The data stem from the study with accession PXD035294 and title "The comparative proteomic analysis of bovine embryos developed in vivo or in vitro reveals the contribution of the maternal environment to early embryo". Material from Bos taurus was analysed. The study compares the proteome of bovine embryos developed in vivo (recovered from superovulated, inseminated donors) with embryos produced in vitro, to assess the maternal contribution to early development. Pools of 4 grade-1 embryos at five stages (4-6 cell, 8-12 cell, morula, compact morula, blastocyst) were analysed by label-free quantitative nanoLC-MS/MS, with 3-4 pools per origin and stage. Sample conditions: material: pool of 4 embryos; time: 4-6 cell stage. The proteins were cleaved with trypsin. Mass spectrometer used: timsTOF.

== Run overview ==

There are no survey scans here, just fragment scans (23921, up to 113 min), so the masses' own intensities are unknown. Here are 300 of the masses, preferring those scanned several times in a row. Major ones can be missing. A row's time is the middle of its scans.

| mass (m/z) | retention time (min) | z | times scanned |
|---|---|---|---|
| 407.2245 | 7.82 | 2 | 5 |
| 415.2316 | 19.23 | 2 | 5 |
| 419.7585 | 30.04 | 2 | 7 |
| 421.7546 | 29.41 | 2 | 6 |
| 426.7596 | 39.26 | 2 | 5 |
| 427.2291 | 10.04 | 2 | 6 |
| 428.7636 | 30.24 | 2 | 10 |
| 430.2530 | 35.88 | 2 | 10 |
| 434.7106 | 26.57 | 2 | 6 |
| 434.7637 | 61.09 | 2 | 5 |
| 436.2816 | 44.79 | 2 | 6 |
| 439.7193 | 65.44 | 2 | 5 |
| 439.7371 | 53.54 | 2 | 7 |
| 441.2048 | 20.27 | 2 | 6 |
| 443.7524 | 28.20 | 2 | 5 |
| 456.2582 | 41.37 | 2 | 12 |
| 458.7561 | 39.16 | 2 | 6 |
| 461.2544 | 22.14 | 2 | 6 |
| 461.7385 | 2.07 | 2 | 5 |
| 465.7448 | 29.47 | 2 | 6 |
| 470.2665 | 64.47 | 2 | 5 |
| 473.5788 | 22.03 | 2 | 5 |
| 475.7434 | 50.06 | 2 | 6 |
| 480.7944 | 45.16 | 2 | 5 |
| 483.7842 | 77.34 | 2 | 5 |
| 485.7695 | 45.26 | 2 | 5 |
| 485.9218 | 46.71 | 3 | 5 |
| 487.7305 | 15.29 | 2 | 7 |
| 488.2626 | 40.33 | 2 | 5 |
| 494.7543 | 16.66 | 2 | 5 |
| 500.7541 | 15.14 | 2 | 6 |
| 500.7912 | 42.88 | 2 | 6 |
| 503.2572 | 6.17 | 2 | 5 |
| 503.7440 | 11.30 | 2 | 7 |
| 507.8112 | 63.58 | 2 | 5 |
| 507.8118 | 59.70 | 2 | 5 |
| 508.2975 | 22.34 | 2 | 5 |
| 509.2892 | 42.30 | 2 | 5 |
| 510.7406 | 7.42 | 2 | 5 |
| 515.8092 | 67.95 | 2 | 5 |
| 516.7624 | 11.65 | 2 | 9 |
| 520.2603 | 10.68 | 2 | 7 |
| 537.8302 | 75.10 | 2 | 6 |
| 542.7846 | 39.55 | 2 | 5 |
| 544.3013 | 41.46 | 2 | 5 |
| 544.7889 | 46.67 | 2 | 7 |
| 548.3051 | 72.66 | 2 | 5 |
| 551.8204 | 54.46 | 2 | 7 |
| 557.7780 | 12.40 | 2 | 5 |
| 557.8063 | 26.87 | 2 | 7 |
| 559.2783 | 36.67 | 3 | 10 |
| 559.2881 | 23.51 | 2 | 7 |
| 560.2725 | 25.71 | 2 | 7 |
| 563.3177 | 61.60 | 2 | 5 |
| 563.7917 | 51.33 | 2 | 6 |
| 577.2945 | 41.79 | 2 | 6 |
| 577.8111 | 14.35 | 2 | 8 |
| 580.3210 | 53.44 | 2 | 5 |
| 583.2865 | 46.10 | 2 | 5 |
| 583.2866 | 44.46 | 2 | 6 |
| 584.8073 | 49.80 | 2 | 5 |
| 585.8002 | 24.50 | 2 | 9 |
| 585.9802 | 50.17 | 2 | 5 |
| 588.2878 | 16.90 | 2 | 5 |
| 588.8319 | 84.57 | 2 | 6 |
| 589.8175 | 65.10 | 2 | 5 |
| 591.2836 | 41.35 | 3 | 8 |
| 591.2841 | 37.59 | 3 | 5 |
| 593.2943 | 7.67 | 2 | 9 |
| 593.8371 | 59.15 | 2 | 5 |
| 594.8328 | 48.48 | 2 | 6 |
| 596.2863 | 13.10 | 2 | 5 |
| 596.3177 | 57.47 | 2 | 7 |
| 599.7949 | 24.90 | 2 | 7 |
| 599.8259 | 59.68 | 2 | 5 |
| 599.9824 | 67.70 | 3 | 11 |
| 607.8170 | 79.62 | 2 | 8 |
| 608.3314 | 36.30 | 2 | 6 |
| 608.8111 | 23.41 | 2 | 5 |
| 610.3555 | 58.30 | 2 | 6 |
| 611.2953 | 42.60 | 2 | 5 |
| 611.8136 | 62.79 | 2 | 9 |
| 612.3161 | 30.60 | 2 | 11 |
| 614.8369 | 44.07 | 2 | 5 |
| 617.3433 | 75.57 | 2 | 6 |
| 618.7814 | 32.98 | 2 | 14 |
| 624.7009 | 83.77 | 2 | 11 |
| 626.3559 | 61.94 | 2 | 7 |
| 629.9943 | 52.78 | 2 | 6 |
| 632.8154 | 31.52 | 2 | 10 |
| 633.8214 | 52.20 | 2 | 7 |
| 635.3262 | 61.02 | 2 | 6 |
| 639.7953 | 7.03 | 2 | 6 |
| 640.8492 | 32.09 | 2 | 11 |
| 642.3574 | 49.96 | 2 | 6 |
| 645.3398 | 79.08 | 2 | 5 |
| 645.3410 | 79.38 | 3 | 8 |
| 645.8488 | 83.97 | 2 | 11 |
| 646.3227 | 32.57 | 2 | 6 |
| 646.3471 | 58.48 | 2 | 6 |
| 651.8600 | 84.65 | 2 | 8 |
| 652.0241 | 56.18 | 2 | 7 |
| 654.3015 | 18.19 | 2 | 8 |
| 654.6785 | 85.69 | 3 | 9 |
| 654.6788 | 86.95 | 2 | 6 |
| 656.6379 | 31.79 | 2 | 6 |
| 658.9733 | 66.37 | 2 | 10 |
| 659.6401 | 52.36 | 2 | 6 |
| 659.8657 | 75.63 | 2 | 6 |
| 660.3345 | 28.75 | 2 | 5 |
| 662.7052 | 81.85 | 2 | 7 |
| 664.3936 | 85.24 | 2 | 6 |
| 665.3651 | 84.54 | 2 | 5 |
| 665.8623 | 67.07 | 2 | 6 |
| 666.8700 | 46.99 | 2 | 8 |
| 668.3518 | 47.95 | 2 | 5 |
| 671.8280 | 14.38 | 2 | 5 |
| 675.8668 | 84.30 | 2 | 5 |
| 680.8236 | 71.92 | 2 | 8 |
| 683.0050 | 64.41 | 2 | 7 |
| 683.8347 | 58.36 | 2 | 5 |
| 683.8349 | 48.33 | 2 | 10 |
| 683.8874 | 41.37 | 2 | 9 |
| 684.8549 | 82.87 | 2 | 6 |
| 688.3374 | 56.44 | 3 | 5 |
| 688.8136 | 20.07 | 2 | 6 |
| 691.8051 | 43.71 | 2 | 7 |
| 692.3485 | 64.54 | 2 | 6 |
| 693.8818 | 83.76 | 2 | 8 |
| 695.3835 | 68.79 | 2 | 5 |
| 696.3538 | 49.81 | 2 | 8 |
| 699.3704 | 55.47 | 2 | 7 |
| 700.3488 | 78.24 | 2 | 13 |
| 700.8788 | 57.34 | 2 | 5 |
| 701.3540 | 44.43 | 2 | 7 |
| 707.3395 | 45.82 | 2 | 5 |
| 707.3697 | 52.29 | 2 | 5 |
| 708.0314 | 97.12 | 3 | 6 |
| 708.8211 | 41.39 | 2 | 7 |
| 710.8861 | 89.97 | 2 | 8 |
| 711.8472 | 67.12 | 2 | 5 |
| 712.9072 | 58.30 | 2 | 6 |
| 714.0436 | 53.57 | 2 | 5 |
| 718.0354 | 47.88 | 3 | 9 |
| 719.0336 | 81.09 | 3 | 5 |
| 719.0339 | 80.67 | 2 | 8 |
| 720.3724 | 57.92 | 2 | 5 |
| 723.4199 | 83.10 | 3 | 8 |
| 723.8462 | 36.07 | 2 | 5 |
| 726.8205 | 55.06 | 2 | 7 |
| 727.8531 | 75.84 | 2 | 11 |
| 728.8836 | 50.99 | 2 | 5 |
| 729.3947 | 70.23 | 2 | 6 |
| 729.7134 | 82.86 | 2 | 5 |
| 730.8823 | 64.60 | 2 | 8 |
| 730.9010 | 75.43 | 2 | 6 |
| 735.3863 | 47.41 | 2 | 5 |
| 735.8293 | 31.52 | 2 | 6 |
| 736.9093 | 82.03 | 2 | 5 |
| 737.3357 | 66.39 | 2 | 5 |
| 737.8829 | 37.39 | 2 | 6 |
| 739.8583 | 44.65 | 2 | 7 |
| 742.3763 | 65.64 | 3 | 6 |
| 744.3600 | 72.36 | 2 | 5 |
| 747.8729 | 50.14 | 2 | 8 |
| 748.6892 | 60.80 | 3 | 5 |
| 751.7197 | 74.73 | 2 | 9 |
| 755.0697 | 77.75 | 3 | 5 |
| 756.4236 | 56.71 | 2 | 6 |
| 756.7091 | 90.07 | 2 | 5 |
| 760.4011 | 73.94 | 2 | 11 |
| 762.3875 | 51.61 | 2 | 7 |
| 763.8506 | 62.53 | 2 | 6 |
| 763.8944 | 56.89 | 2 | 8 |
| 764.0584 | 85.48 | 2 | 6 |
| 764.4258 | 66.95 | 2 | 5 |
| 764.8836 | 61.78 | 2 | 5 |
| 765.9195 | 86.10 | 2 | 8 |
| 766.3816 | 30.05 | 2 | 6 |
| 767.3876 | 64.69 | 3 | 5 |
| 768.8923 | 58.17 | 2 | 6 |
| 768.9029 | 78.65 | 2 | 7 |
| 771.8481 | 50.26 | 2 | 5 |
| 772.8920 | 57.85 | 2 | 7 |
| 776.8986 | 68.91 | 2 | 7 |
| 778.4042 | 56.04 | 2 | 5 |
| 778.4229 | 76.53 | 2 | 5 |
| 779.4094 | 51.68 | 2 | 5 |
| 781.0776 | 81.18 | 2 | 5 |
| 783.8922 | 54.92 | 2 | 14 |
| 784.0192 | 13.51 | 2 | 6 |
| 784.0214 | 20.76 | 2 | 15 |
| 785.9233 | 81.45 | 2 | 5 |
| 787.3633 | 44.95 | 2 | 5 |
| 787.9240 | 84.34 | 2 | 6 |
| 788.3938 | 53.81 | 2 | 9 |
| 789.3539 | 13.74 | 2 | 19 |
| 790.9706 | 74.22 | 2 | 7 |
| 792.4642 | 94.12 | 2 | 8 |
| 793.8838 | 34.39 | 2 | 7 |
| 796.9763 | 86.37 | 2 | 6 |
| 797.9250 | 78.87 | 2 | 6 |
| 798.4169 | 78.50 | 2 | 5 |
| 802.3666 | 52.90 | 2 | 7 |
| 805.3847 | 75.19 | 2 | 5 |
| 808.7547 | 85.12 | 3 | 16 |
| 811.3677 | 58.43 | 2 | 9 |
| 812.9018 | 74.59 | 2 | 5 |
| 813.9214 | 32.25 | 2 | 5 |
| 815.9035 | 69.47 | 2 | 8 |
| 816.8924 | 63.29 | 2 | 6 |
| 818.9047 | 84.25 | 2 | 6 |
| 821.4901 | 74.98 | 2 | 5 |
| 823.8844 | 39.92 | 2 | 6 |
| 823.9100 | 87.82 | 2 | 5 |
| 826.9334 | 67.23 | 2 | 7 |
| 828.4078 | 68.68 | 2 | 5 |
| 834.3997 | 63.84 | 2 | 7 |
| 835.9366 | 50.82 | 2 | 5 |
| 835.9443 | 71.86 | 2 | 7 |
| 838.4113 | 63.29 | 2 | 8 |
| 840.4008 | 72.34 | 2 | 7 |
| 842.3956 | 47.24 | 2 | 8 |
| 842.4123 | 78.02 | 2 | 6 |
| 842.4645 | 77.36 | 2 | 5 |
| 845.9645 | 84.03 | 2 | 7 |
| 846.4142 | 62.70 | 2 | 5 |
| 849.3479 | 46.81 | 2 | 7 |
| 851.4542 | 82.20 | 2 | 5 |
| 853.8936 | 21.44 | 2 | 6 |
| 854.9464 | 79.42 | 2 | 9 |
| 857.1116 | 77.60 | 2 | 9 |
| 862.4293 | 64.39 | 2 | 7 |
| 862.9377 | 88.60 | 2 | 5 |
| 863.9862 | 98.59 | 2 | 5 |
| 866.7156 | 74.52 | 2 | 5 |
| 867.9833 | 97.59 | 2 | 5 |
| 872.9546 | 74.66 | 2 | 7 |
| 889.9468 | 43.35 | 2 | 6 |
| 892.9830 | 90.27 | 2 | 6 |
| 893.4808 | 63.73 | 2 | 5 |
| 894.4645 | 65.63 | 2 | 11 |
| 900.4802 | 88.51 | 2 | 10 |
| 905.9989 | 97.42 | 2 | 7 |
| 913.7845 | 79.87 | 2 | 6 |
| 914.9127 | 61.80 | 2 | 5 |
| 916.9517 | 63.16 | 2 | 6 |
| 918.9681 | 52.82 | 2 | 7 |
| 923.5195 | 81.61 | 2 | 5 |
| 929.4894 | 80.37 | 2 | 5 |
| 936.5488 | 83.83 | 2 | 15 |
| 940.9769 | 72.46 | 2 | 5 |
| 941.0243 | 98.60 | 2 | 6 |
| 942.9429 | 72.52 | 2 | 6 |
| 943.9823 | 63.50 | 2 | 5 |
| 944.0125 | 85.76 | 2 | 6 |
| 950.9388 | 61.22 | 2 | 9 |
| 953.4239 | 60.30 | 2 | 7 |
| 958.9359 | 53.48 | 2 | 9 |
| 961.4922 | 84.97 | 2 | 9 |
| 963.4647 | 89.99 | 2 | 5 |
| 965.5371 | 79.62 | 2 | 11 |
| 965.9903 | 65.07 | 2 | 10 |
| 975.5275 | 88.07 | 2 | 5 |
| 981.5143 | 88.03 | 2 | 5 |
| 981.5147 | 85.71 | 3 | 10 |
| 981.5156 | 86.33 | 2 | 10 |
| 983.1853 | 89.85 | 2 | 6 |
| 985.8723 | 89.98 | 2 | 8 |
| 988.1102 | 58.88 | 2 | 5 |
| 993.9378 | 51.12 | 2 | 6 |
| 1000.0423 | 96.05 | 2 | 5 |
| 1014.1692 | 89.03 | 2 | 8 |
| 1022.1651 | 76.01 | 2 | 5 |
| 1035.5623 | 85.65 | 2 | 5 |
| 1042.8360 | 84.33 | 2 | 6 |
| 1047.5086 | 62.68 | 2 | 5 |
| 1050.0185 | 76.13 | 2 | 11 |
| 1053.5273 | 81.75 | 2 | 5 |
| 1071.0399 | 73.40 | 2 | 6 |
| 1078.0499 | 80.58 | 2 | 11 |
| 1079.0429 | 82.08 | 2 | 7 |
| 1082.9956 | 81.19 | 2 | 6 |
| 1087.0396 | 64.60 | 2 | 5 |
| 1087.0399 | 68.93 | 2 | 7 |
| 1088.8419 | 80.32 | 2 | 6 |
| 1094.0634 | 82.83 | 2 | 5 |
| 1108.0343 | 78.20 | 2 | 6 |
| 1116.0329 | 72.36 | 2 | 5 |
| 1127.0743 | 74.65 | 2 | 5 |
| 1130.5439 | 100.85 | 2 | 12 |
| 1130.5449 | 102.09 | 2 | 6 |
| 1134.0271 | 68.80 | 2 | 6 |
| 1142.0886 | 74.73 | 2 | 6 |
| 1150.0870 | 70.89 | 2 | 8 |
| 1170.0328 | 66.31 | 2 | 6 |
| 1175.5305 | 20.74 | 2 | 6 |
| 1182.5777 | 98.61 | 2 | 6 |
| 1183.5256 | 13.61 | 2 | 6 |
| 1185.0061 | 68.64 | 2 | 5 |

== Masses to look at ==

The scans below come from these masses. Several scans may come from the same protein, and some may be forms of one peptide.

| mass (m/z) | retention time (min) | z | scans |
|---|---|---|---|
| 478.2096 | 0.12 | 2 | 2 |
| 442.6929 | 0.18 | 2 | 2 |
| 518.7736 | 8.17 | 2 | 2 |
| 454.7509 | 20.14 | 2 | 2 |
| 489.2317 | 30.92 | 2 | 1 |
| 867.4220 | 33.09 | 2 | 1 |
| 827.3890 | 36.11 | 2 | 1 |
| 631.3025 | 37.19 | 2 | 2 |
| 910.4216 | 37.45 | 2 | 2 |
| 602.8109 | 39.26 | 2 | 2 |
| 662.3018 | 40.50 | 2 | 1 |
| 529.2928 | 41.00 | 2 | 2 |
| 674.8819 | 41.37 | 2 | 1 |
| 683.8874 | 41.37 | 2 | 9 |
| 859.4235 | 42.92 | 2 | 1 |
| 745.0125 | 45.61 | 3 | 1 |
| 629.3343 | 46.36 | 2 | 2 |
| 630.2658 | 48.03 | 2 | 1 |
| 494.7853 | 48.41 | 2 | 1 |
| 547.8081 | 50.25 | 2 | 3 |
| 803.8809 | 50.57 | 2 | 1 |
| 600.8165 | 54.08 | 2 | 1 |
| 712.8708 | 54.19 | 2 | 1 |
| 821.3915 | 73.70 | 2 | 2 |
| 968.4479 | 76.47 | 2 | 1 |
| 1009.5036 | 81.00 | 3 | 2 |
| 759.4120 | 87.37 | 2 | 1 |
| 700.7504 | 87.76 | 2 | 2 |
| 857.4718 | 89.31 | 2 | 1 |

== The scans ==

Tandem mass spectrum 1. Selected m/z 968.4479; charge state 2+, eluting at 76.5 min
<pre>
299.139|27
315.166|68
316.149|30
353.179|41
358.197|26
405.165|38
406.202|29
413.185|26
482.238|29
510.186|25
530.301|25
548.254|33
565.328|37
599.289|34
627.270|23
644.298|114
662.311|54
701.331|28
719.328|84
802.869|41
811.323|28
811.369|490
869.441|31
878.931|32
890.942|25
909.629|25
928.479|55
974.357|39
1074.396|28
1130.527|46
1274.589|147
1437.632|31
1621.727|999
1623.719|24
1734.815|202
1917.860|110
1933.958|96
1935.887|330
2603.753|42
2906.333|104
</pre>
Peak labels: 565.328 = y5 | 928.479 = y8 +TDF | 1130.527 = y10 +SD | 1274.589 = y12 +GS | 1437.632 = y13 +Y | 1621.727 = y15 +PS | 811.369 = y15++ | 1734.815 = y16 +L | 315.166 = b3 +SNL | 662.311 = b6 +PSY | 719.328 = b7 +G | 802.869 = y15-NH3++ | 644.298 = b6-H2O | 701.331 = b7-H2O | 1935.887 = p
Top candidate: SNLPSYGSSDTDFTGLFK
Est. probability: 90%
Alternative assignments: n/a

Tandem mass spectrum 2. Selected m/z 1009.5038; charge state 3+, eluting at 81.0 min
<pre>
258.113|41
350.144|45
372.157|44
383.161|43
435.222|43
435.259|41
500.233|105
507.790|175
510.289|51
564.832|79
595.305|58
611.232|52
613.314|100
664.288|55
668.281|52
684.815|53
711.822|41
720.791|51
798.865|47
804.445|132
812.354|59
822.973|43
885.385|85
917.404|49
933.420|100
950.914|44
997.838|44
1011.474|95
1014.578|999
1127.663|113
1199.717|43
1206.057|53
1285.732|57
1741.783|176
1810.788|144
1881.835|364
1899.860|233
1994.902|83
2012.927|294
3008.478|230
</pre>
Peak labels: 804.445 = y8 | 1014.578 = y10 +PI | 507.790 = y10++ | 1127.663 = y11 +L | 1285.732 = y13 +SA | 500.233 = b5 | 613.314 = b6 +I | 684.815 = b12++ | 1741.783 = b16 | 1899.860 = b18 +SA | 2012.927 = b19 +L | 595.305 = b6-H2O | 812.354 = b15-NH3++ | 1810.788 = b17-H2O | 1881.835 = b18-H2O | 1994.902 = b19-H2O | 350.144 = internal PDH | 510.289 = internal PIGEI
Top candidate: EAEAVIPDHC(cam)VFASNTSALPIGEIATVSK
Est. probability: 90%
Alternative assignments: n/a

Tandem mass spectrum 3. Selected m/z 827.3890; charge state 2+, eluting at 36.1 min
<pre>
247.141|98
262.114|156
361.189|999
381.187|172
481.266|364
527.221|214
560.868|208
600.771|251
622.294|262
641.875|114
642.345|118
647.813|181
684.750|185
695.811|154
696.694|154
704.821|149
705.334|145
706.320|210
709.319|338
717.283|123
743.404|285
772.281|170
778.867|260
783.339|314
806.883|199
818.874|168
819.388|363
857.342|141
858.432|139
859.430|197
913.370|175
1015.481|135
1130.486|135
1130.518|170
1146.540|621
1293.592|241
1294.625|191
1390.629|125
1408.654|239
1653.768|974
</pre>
Peak labels: 642.345 = y6 | 743.404 = y7 +T | 858.432 = y8 +D | 1146.540 = y11 +NSS | 1293.592 = y12 +F | 247.141 = b2 +VF | 361.189 = b3 +N | 622.294 = b5 +FN | 709.319 = b6 +S | 1015.481 = y10-NH3 | 1390.629 = y13-NH3 | 695.811 = y13-NH3++ | 818.874 = p-NH3++ | 1653.768 = p
Top candidate: VFNFNSSDTSHSALK
Est. probability: 99%
Alternative assignments: n/a

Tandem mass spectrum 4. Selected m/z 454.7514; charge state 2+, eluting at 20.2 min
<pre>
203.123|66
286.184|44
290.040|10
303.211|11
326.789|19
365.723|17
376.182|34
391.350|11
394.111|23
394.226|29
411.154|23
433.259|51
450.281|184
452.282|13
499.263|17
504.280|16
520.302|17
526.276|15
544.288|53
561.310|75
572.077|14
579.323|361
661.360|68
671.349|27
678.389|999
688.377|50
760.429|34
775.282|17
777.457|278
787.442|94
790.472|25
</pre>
Peak labels: 303.211 = y2 +KR | 450.281 = y3 +F | 579.323 = y4 +E | 678.389 = y5 +V | 777.457 = y6 +V | 286.184 = y2-NH3 | 433.259 = y3-NH3 | 561.310 = y4-H2O | 661.360 = y5-NH3 | 760.429 = y6-NH3 | 203.123 = a2 | 376.182 = internal VEF | 504.280 = internal VEFK
Top candidate: MVVEFKR
Est. probability: 99%
Alternative assignments: n/a

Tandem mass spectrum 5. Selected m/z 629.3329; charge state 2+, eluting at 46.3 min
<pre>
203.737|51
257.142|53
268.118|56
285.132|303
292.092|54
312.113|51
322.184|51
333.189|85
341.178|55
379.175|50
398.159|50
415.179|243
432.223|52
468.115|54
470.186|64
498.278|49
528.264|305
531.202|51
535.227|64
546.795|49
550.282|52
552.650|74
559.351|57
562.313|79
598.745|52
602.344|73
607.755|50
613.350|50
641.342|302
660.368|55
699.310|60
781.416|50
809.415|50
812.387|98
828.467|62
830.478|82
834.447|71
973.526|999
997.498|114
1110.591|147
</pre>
Peak labels: 333.189 = y2 +WK | 559.351 = y4 +II | 973.526 = y8 | 1110.591 = y9 +H | 285.132 = b2 +FH | 699.310 = b6 | 812.387 = b7 +I | 546.795 = y9-H2O++ | 415.179 = internal PSTE | 528.264 = internal PSTEI | 641.342 = internal PSTEII
Top candidate: FHPSTEIIWK
Est. probability: 99%
Alternative assignments: n/a

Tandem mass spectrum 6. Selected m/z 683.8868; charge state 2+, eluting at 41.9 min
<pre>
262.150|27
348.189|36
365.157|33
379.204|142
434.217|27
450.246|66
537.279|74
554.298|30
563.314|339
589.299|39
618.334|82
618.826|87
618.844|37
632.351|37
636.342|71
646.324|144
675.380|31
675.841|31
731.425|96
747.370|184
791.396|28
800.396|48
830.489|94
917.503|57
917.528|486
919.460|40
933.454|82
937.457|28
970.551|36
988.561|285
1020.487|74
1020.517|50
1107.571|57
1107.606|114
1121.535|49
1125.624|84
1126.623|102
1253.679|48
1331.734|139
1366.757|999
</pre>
Peak labels: 632.351 = y6 | 731.425 = y7 +V | 830.489 = y8 +V | 917.528 = y9 +S | 988.561 = y10 +A | 1125.624 = y11 +H | 563.314 = y11++ | 1253.679 = y12 +Q | 379.204 = b3 +IQH | 450.246 = b4 +A | 537.279 = b5 +S | 636.342 = b6 +V | 937.457 = b9 +VDS | 1107.571 = b11 +LG | 554.298 = b11++ | 970.551 = y10-H2O | 1107.606 = y11-H2O | 618.826 = y12-NH3++ | 618.334 = b6-H2O | 919.460 = b9-H2O | 675.380 = p-NH3++ | 1366.757 = p | 1126.623 = y11 isotope
Top candidate: IQHASVVDSLGLK
Est. probability: 99%
Alternative assignments: n/a
Probable second peptide in the scan: VFTSWTGGGAAASR, 2+, precursor 684.34. Ions: 262.150 = y2 | 348.189 = b3 | 589.299 = y7 | 646.324 = y8 | 747.370 = y9 | 933.454 = y10

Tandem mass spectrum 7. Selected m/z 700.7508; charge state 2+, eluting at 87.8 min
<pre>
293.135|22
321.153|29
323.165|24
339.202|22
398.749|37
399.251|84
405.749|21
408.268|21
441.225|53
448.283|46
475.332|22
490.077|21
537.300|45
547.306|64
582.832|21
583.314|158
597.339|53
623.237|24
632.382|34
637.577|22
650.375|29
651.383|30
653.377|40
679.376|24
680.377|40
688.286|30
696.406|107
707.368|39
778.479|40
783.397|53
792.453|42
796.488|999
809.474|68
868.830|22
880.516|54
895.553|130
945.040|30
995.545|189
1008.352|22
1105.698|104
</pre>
Peak labels: none
Top candidate: not identified

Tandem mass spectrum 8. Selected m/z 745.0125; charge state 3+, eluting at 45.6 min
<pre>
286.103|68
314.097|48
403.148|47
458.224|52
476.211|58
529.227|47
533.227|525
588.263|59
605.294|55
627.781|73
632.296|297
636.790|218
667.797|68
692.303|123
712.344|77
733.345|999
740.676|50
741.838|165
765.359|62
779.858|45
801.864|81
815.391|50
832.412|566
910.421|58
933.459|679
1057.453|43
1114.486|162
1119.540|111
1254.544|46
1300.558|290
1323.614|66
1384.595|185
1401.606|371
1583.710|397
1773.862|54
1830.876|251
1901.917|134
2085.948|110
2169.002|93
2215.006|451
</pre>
Peak labels: 476.211 = y4 | 533.227 = y5 +G | 632.296 = y6 +V | 733.345 = y7 +T | 832.412 = y8 +V | 933.459 = y9 +T | 1119.540 = y10 +W | 1323.614 = y12 +M(ox)G | 1773.862 = y16 | 1830.876 = y17 +G | 1901.917 = y18 +A | 403.148 = b4 | 910.421 = b9 | 1057.453 = b10 +M(ox) | 529.227 = b10++ | 1114.486 = b11 +G | 1300.558 = b12 +W | 1401.606 = b13 +T | 815.391 = y8-NH3 | 458.224 = y9-H2O++ | 314.097 = b3-H2O | 1384.595 = b13-NH3 | 692.303 = b13-H2O++ | 741.838 = b14-H2O++ | 1583.710 = b15-H2O
Top candidate: DDTAGPKPQM(ox)GWTVTVGDGER
Est. probability: 99%
Alternative assignments: n/a

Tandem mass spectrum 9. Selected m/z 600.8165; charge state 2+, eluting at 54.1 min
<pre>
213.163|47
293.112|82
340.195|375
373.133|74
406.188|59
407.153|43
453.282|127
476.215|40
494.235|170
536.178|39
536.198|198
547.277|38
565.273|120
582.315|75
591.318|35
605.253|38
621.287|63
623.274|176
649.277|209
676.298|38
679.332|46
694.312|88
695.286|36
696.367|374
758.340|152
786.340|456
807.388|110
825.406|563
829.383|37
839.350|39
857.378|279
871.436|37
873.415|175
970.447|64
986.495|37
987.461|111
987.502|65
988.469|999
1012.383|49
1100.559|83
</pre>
Peak labels: 340.195 = y3 +HAL | 453.282 = y4 +I | 582.315 = y5 +E | 696.367 = y6 +N | 825.406 = y7 +E | 988.469 = y8 +Y | 213.163 = b2 +VI | 679.332 = y6-NH3 | 807.388 = y7-H2O | 970.447 = y8-H2O | 293.112 = internal YE | 373.133 = internal ENE | 407.153 = internal YEN | 494.235 = internal NEIH | 536.198 = internal YENE
Top candidate: VIYENEIHAL
Est. probability: 99%
Alternative assignments: n/a

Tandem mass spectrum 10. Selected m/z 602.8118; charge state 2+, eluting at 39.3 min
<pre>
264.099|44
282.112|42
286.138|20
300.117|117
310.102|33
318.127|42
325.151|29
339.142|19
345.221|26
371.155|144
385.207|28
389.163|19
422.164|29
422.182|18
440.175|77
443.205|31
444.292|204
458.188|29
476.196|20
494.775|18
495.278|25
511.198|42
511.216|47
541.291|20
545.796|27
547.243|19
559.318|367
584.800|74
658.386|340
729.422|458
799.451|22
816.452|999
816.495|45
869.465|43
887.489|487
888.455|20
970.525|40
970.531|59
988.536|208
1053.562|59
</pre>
Peak labels: 345.221 = y3 +GLR | 444.292 = y4 +V | 559.318 = y5 +D | 658.386 = y6 +V | 729.422 = y7 +A | 816.452 = y8 +S | 887.489 = y9 +A | 988.536 = y10 +T | 494.775 = y10++ | 318.127 = b3 +DTT | 389.163 = b4 +A | 476.196 = b5 +S | 970.531 = y10-H2O | 300.117 = b3-H2O | 371.155 = b4-H2O | 458.188 = b5-H2O | 286.138 = internal AVD | 385.207 = internal AVDV
Top candidate: DTTASAVDVGLR
Est. probability: 99%
Alternative assignments: n/a

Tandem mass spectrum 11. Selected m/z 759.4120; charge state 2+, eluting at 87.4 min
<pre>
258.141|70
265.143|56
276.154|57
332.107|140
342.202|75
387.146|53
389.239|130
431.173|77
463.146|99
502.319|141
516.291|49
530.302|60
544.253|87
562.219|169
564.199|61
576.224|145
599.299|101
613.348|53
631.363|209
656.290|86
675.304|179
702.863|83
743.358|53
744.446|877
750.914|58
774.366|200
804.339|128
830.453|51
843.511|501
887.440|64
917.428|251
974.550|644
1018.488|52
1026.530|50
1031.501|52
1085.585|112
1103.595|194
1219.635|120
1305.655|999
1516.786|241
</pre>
Peak labels: 276.154 = y2 +EK | 389.239 = y3 +I | 502.319 = y4 +L | 631.363 = y5 +E | 744.446 = y6 +L | 843.511 = y7 +V | 974.550 = y8 +M | 1103.595 = y9 +E | 1305.655 = y11 +SD | 702.863 = y12++ +V | 544.253 = b5 | 675.304 = b6 +M | 774.366 = b7 +V | 887.440 = b8 +L | 258.141 = y2-H2O | 613.348 = y5-H2O | 1085.585 = y9-H2O | 332.107 = internal SDE | 342.202 = internal VLE | 431.173 = internal VSDE | 463.146 = internal SDEM
Top candidate: LVSDEMVLELIEK
Est. probability: 99%
Alternative assignments: n/a

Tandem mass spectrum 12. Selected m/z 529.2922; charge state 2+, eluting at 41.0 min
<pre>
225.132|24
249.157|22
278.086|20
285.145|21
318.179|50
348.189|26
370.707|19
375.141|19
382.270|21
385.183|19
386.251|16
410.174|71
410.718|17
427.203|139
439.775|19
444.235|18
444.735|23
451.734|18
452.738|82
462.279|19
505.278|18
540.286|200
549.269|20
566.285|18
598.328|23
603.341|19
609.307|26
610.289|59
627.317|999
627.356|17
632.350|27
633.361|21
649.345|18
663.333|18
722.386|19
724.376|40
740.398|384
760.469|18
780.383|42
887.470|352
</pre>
Peak labels: 427.203 = y3 +HDR | 540.286 = y4 +I | 627.317 = y5 +S | 740.398 = y6 +I | 370.707 = y6++ | 887.470 = y7 +F | 444.235 = y7++ | 318.179 = b3 +GLF | 410.174 = y3-NH3 | 609.307 = y5-H2O | 610.289 = y5-NH3 | 722.386 = y6-H2O | 348.189 = internal FIS
Top candidate: GLFISIHDR
Est. probability: 99%
Alternative assignments: n/a

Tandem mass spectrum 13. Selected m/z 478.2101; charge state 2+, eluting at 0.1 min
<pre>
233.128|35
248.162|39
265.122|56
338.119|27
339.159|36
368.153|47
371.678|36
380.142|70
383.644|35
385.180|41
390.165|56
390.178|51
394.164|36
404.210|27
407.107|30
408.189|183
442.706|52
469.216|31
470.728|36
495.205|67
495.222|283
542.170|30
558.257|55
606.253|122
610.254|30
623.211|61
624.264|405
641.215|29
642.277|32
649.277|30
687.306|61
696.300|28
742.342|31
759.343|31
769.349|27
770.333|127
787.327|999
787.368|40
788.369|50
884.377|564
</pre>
Peak labels: 248.162 = y2 +TK | 408.189 = y3 +C(cam) | 495.222 = y4 +S | 624.264 = y5 +E | 787.327 = y6 +Y | 394.164 = y6++ | 884.377 = y7 +P | 390.178 = y3-H2O | 606.253 = y5-H2O | 380.142 = internal YES | 390.165 = internal PYE
Top candidate: APYESC(cam)TK
Est. probability: 99%
Alternative assignments: n/a

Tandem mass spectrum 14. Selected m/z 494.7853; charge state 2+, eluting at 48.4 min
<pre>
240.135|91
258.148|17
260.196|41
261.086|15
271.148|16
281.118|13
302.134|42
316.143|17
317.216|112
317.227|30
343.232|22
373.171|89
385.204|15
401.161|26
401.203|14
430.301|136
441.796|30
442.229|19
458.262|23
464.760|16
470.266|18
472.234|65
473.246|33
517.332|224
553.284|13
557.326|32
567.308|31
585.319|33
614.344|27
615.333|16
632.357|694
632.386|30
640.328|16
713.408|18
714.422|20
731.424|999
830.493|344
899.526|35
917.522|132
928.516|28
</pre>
Compared with scan 6, this peptide measures about 378.20 Da lighter. Shared peaks include that scan's y6, y7, y8 and y9.
Peak labels: 260.196 = y2 +LK | 317.216 = y3 +G | 430.301 = y4 +L | 517.332 = y5 +S | 632.357 = y6 +D | 731.424 = y7 +V | 830.493 = y8 +V | 917.522 = y9 +S | 258.148 = b3 +ASV | 472.234 = b5 +VD | 614.344 = y6-H2O | 615.333 = y6-NH3 | 713.408 = y7-H2O | 899.526 = y9-H2O | 240.135 = b3-H2O | 302.134 = internal VDS | 373.171 = internal DSLG | 401.203 = internal SVVD
Top candidate: ASVVDSLGLK
Est. probability: 99%
Alternative assignments: n/a

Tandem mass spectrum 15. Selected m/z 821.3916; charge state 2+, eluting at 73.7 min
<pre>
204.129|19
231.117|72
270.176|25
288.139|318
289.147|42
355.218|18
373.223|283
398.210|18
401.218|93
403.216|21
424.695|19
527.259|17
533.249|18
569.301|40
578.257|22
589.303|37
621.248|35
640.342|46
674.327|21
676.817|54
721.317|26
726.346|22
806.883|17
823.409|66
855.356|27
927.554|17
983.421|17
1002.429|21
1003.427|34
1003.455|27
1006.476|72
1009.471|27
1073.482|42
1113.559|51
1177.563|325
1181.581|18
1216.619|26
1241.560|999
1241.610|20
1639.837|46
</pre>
Peak labels: 855.356 = y7 | 1002.429 = y8 +F | 1073.482 = y9 +A | 1241.560 = y11 +PA | 231.117 = b2 +MV | 288.139 = b3 +G | 401.218 = b4 +I | 569.301 = b6 +PA | 640.342 = b7 +A | 1009.471 = y9-CH4SO | 1177.563 = y11-CH4SO | 373.223 = a4 | 270.176 = internal VGI
Top candidate: MVGIPAAFDM(ox)M(ox)LTGR
Est. probability: 90%
Alternative assignments: n/a

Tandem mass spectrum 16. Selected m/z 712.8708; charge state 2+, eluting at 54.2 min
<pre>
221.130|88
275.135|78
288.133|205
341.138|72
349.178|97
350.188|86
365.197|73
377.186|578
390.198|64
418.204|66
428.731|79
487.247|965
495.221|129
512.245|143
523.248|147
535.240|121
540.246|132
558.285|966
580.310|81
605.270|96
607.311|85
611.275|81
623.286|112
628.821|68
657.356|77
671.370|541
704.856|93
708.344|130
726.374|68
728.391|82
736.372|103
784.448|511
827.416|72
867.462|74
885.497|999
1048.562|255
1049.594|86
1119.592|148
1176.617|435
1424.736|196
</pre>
Peak labels: 390.198 = y3 +NEK | 487.247 = y4 +P | 558.285 = y5 +A | 671.370 = y6 +I | 784.448 = y7 +L | 885.497 = y8 +T | 1048.562 = y9 +Y | 1119.592 = y10 +A | 1176.617 = y11 +G | 377.186 = b4 | 540.246 = b5 +Y | 867.462 = b8 +TLI | 580.310 = y11-NH3++ | 288.133 = b3-H2O | 623.286 = b6-H2O | 736.372 = b7-H2O | 221.130 = a2 | 512.245 = a5 | 1424.736 = p
Top candidate: FTGAYTLIAPNEK
Est. probability: 99%
Alternative assignments: n/a

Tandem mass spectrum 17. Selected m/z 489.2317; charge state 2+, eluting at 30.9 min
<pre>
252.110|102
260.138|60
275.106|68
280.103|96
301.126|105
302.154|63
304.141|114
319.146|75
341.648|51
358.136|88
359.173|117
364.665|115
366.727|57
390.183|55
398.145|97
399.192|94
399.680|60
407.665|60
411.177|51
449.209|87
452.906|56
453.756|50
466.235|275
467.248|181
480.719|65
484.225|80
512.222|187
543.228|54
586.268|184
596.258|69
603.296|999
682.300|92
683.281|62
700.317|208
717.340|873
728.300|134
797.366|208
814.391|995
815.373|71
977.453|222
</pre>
Peak labels: 466.235 = y3 +YQR | 603.296 = y4 +H | 302.154 = y4++ | 717.340 = y5 +N | 359.173 = y5++ | 814.391 = y6 +P | 512.222 = b4 | 449.209 = y3-NH3 | 586.268 = y4-NH3 | 700.317 = y5-NH3 | 797.366 = y6-NH3 | 358.136 = b3-NH3 | 484.225 = a4 | 480.719 = p-NH3++ | 977.453 = p | 252.110 = internal NH | 301.126 = internal HY | 543.228 = internal NHYQ
Top candidate: YPNHYQR
Est. probability: 98%
Alternative assignments: n/a

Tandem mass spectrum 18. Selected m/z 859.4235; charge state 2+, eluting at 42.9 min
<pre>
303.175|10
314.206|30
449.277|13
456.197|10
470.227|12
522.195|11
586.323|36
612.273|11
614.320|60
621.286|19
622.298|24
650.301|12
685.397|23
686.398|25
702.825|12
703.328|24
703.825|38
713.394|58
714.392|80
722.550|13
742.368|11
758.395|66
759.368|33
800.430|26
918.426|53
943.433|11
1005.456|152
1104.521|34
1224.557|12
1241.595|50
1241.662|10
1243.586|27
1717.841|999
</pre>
Peak labels: 303.175 = y3 +AGR | 758.395 = y7 | 918.426 = y8 +C(cam) | 1005.456 = y9 +S | 1104.521 = y10 +V | 1241.595 = y11 +H | 621.286 = y11++ | 702.825 = y12++ +Y | 759.368 = y13++ +L | 314.206 = b3 +TVL | 614.320 = b5 +YH | 713.394 = b6 +V | 800.430 = b7 +S | 1224.557 = y11-NH3 | 685.397 = a6 | 1717.841 = p
Top candidate: TVLYHVSC(cam)PVMQAGR
Est. probability: 99%
Alternative assignments: n/a

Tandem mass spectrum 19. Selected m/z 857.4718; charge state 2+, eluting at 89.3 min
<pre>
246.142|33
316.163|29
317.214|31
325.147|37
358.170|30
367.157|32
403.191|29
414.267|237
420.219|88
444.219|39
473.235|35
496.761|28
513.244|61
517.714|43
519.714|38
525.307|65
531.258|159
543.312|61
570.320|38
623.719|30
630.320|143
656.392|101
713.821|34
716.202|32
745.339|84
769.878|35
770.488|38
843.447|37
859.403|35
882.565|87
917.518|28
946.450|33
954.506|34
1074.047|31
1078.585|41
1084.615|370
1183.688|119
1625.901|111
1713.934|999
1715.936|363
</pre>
Peak labels: 317.214 = y3 +LGK | 414.267 = y4 +P | 543.312 = y5 +E | 656.392 = y6 +L | 882.565 = y8 +LL | 1084.615 = y10 +DS | 1183.688 = y11 +V | 403.191 = b4 | 531.258 = b5 +Q | 630.320 = b6 +V | 745.339 = b7 +D | 525.307 = y5-H2O | 513.244 = b5-H2O | 1713.934 = p | 316.163 = internal PAF | 444.219 = internal PAFQ
Top candidate: SPAFQVDSLLLEPLGK
Est. probability: 99%
Alternative assignments: n/a

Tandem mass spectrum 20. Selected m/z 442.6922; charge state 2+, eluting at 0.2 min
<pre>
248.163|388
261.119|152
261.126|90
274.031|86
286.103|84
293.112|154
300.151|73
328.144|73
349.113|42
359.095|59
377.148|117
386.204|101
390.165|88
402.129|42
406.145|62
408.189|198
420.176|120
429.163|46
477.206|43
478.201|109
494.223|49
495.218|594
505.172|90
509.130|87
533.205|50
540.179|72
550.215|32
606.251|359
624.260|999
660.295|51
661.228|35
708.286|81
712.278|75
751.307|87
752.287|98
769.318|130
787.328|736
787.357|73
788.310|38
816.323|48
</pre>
Relative to scan 13, the neutral mass is about 71.04 Da lighter. The peaks in common include scan 13's y2, y3, y4, y5 and y6.
Peak labels: 248.163 = y2 +TK | 408.189 = y3 +C(cam) | 495.218 = y4 +S | 624.260 = y5 +E | 787.328 = y6 +Y | 261.126 = b2 +PY | 390.165 = b3 +E | 477.206 = b4 +S | 478.201 = y4-NH3 | 606.251 = y5-H2O | 769.318 = y6-H2O | 293.112 = internal YE
Top candidate: PYESC(cam)TK
Est. probability: 98%
Alternative assignments: n/a

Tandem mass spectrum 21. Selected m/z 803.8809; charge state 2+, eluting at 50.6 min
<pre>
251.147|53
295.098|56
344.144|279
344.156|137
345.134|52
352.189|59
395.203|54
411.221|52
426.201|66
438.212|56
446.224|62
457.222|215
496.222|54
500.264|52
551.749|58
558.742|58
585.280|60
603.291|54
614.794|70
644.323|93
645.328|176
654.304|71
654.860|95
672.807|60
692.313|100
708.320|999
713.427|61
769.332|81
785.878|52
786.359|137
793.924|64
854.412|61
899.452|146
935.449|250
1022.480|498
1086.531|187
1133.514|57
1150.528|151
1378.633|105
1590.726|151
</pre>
Peak labels: 708.320 = y6 | 935.449 = y8 +NL | 1022.480 = y9 +S | 1150.528 = y10 +Q | 1378.633 = y12 +DL | 344.144 = b3 +DLD | 457.222 = b4 +L | 585.280 = b5 +Q | 786.359 = b7 +SN | 899.452 = b8 +L | 446.224 = y4-H2O | 644.323 = y6-CH4SO | 1086.531 = y10-CH4SO | 1133.514 = y10-NH3 | 654.304 = b6-H2O | 769.332 = b7-NH3
Top candidate: DLDLQSNLPM(ox)SETK
Est. probability: 99%
Alternative assignments: n/a

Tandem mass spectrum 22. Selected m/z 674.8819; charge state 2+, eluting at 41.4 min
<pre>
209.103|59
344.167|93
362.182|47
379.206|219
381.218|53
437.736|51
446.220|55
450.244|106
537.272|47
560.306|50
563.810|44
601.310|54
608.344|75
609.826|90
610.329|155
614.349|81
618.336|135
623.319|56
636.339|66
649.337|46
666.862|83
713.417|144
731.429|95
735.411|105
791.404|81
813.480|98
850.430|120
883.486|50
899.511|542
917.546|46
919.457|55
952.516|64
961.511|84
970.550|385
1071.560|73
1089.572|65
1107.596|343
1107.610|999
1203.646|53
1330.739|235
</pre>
Against scan 6, the neutral mass is about 18.01 Da lighter. The peaks in common include that scan's b3, b4, b5 and b6. Moved by the same mass: that scan's b9 to 919.457, b11 to 1089.572, y6 to 614.349, y7 to 713.417, y9 to 899.511.
Peak labels: 614.349 = y6 | 713.417 = y7 +V | 899.511 = y9 +SV | 970.550 = y10 +A | 1107.610 = y11 +H | 618.336 = y12++ +Q | 379.206 = b3 +IQH | 450.244 = b4 +A | 537.272 = b5 +S | 636.339 = b6 +V | 735.411 = b7 +V | 850.430 = b8 +D | 919.457 = b9 +S(-h2o) | 1089.572 = b11 +LG | 609.826 = y12-NH3++ | 362.182 = b3-NH3 | 1071.560 = b11-H2O | 608.344 = a6 | 209.103 = internal HA
Top candidate: IQHASVVDS(-h2o)LGLK
Est. probability: 70%
Alternative assignments: IQHASVVD(-h2o)SLGLK [15%]
The fragments leave the site open.

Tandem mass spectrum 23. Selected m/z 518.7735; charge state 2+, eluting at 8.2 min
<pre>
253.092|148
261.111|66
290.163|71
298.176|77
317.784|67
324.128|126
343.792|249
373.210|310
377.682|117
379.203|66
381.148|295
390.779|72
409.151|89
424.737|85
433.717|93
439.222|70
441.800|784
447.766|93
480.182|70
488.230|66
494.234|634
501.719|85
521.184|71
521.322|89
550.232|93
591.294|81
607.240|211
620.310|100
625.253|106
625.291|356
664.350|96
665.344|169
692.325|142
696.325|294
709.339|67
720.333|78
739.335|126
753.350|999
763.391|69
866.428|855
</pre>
Peak labels: 373.210 = y3 +PEK | 488.230 = y4 +D | 625.291 = y5 +H | 696.325 = y6 +A | 753.350 = y7 +G | 866.428 = y8 +L | 433.717 = y8++ | 664.350 = b7 | 324.128 = internal AHD | 379.203 = internal LGAH | 381.148 = internal GAHD
Top candidate: AVLGAHDPEK
Est. probability: 99%
Alternative assignments: n/a

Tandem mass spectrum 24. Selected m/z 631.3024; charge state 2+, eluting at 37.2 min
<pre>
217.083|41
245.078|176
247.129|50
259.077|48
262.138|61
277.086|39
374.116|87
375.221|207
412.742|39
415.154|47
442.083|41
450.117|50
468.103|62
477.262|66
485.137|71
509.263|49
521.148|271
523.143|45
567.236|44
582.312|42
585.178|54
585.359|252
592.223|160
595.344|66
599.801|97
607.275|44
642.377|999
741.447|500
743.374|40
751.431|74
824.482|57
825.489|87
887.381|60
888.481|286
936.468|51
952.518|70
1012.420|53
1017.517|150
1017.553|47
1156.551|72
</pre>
Peak labels: 262.138 = y2 +DK | 375.221 = y3 +I | 585.359 = y5 +PI | 642.377 = y6 +G | 741.447 = y7 +V | 888.481 = y8 +M(ox) | 1017.517 = y9 +E | 509.263 = y9++ | 245.078 = b2 +DE | 374.116 = b3 +E | 521.148 = b4 +M(ox) | 887.381 = b8 | 824.482 = y8-CH4SO | 477.262 = y9-CH4SO++ | 936.468 = b9-CH4SO | 217.083 = a2 | 277.086 = internal EM(ox)
Top candidate: DEEM(ox)VGPIIDK
Est. probability: 99%
Alternative assignments: n/a

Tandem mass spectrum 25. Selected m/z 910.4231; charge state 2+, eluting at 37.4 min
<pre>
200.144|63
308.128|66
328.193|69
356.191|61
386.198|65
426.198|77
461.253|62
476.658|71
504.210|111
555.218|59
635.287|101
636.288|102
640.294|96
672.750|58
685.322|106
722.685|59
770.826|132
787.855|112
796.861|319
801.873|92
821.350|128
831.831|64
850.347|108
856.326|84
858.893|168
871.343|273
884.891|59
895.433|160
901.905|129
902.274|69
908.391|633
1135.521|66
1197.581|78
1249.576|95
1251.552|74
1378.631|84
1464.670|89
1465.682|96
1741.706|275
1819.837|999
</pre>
Peak labels: 635.287 = y5 | 908.391 = y7 +SW | 1135.521 = y9 +NI | 1249.576 = y10 +N | 1464.670 = y12 +SQ | 796.861 = y13++ +Q | 356.191 = b3 +NIQ | 685.322 = b6 +SQN | 787.855 = y13-H2O++ | 426.198 = b4-NH3 | 895.433 = b8-NH3 | 328.193 = a3 | 901.905 = p-NH3++ | 1819.837 = p | 1465.682 = y12 isotope
Top candidate: NIQSQNNISWEEETK
Est. probability: 90%
Alternative assignments: n/a

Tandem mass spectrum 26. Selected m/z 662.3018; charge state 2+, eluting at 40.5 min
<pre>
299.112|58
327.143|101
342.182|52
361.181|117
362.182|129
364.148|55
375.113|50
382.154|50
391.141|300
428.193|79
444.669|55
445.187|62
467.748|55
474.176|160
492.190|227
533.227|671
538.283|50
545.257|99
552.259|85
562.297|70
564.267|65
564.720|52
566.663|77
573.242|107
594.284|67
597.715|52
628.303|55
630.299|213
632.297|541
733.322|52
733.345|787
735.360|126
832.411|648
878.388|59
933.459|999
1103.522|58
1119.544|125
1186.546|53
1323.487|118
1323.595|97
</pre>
Compared with scan 8, this peptide measures about 909.43 Da lighter. The peaks in common include that scan's y5, y6, y7, y8, y9 and y10. Moved by the same mass: scan 8's b12 to 391.141 (b3 here), b13 to 492.190 (b4 here).
Peak labels: 361.181 = y3 +GER | 533.227 = y5 +GD | 632.297 = y6 +V | 733.345 = y7 +T | 832.411 = y8 +V | 933.459 = y9 +T | 1119.544 = y10 +W | 391.141 = b3 +M(ox)GW | 492.190 = b4 +T | 327.143 = b3-CH4SO | 428.193 = b4-CH4SO | 474.176 = b4-H2O | 573.242 = b5-H2O | 628.303 = b6-CH4SO | 630.299 = p-CH4SO++ | 1323.595 = p
Top candidate: M(ox)GWTVTVGDGER
Est. probability: 99%
Alternative assignments: n/a

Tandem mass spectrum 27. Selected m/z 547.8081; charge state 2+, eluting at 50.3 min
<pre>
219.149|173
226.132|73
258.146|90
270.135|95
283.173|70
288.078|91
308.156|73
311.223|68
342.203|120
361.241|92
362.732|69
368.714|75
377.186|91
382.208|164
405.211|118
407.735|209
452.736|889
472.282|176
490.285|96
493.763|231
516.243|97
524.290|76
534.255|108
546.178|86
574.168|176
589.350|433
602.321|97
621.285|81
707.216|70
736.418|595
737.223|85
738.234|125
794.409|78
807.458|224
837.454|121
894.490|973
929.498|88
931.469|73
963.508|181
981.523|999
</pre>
Peak labels: 361.241 = y3 +LTK | 490.285 = y4 +E | 589.350 = y5 +V | 736.418 = y6 +F | 368.714 = y6++ | 807.458 = y7 +A | 894.490 = y8 +S | 981.523 = y9 +S | 963.508 = y9-H2O | 342.203 = internal VEL | 405.211 = internal SAFV
Top candidate: LSSAFVELTK
Est. probability: 99%
Alternative assignments: n/a

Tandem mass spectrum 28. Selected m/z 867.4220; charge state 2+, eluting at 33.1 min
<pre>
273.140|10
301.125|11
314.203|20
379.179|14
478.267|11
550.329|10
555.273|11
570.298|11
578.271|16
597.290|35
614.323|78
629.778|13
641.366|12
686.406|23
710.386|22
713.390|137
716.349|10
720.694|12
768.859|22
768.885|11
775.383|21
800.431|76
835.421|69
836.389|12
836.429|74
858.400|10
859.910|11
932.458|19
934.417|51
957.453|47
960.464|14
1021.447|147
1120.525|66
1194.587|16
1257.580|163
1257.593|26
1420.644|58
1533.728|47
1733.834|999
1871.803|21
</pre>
Compared with scan 18, the neutral mass is about 16.00 Da heavier. Shared peaks include that scan's b3, b5, b6 and b7. Moved by the same mass: scan 18's y8 to 934.417, y9 to 1021.447, y10 to 1120.525, y11 to 1257.580.
Peak labels: 578.271 = y5 | 934.417 = y8 +C(cam)PV | 1021.447 = y9 +S | 1120.525 = y10 +V | 1257.580 = y11 +H | 1420.644 = y12 +Y | 1533.728 = y13 +L | 314.203 = b3 +TVL | 614.323 = b5 +YH | 713.390 = b6 +V | 800.431 = b7 +S | 960.464 = b8 +C(cam) | 716.349 = b12++ | 957.453 = y9-CH4SO | 835.421 = p-CH4SO++ | 1733.834 = p
Top candidate: TVLYHVSC(cam)PVM(ox)QAGR
Est. probability: 99%
Alternative assignments: n/a

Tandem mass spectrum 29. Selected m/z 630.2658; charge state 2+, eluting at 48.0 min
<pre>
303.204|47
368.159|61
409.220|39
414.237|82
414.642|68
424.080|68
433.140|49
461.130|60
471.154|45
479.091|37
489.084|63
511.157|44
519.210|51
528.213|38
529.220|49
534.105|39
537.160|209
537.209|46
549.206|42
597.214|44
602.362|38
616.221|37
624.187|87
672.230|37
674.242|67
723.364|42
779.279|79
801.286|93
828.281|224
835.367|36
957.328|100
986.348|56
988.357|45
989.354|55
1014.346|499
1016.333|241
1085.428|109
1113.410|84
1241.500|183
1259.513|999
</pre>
Peak labels: none
Top candidate: unknown

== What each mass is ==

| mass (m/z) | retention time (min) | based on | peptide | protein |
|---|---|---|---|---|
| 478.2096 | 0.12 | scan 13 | APYESC(cam)TK | ZP2 |
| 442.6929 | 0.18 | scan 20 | PYESC(cam)TK | ZP2 |
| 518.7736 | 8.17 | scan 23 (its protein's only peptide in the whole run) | AVLGAHDPEK | NSDHL (rests on one peptide) |
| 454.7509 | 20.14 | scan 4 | MVVEFKR | ZP2 |
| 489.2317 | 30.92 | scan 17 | YPNHYQR | ZP2 |
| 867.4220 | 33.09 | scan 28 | TVLYHVSC(cam)PVM(ox)QAGR | ZP2 |
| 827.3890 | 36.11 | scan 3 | VFNFNSSDTSHSALK | CRYBG1 |
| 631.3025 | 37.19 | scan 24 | DEEM(ox)VGPIIDK | OLA1 |
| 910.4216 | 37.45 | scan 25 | NIQSQNNISWEEETK | DLGAP5 |
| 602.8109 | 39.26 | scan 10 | DTTASAVDVGLR | HADHA |
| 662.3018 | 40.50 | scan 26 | M(ox)GWTVTVGDGER | ZP2 |
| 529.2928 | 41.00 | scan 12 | GLFISIHDR | ME1 |
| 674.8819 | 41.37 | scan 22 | IQHASVVDS(-h2o)LGLK (site uncertain) | ZP2 |
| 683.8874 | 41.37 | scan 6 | IQHASVVDSLGLK | ZP2 |
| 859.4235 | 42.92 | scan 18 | TVLYHVSC(cam)PVMQAGR | ZP2 |
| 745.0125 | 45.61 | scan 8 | DDTAGPKPQM(ox)GWTVTVGDGER | ZP2 |
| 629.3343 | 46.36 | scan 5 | FHPSTEIIWK | CD58 |
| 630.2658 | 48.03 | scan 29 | unassigned | - |
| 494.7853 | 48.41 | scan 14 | ASVVDSLGLK | ZP2 |
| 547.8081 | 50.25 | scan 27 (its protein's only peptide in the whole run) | LSSAFVELTK | PGM3 (rests on one peptide) |
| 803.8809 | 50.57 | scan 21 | DLDLQSNLPM(ox)SETK | CRYBG1 |
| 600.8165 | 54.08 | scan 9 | VIYENEIHAL | ZP2 |
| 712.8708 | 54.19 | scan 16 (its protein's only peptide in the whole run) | FTGAYTLIAPNEK | EPSTI1 (rests on one peptide) |
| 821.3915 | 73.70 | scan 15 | MVGIPAAFDM(ox)M(ox)LTGR | HADHA |
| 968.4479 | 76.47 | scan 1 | SNLPSYGSSDTDFTGLFK | CRYBG1 |
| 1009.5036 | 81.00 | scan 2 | EAEAVIPDHC(cam)VFASNTSALPIGEIATVSK | HADHA |
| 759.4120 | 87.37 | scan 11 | LVSDEMVLELIEK | AK2 |
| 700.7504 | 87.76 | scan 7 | unassigned | - |
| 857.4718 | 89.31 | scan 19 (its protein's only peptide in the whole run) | SPAFQVDSLLLEPLGK | NCR3LG1 (rests on one peptide) |

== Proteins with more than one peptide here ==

- Scans 1, 3 and 21: 3 peptides of Crystallin beta-gamma domain containing 1 (CRYBG1, A0A3Q1MCW7). These scans cover residues 1300-1314, 1331-1344 and 1367-1384 of its 2118 residues.
- Scans 2, 10 and 15: 3 peptides of enoyl-CoA hydratase (HADHA, A0A3Q1NDR1). These scans cover residues 199-213, 468-496 and 527-538 of its 770 residues.
- Scans 4, 6, 8, 9, 13, 14, 17, 18, 20, 22, 26 and 28: 10 peptides of Zona pellucida sperm-binding protein 2 (ZP2, Q9BH10). These scans cover residues 56-62, 68-80, 97-104, 127-141, 168-188, 430-439 and 581-587 of its 713 residues.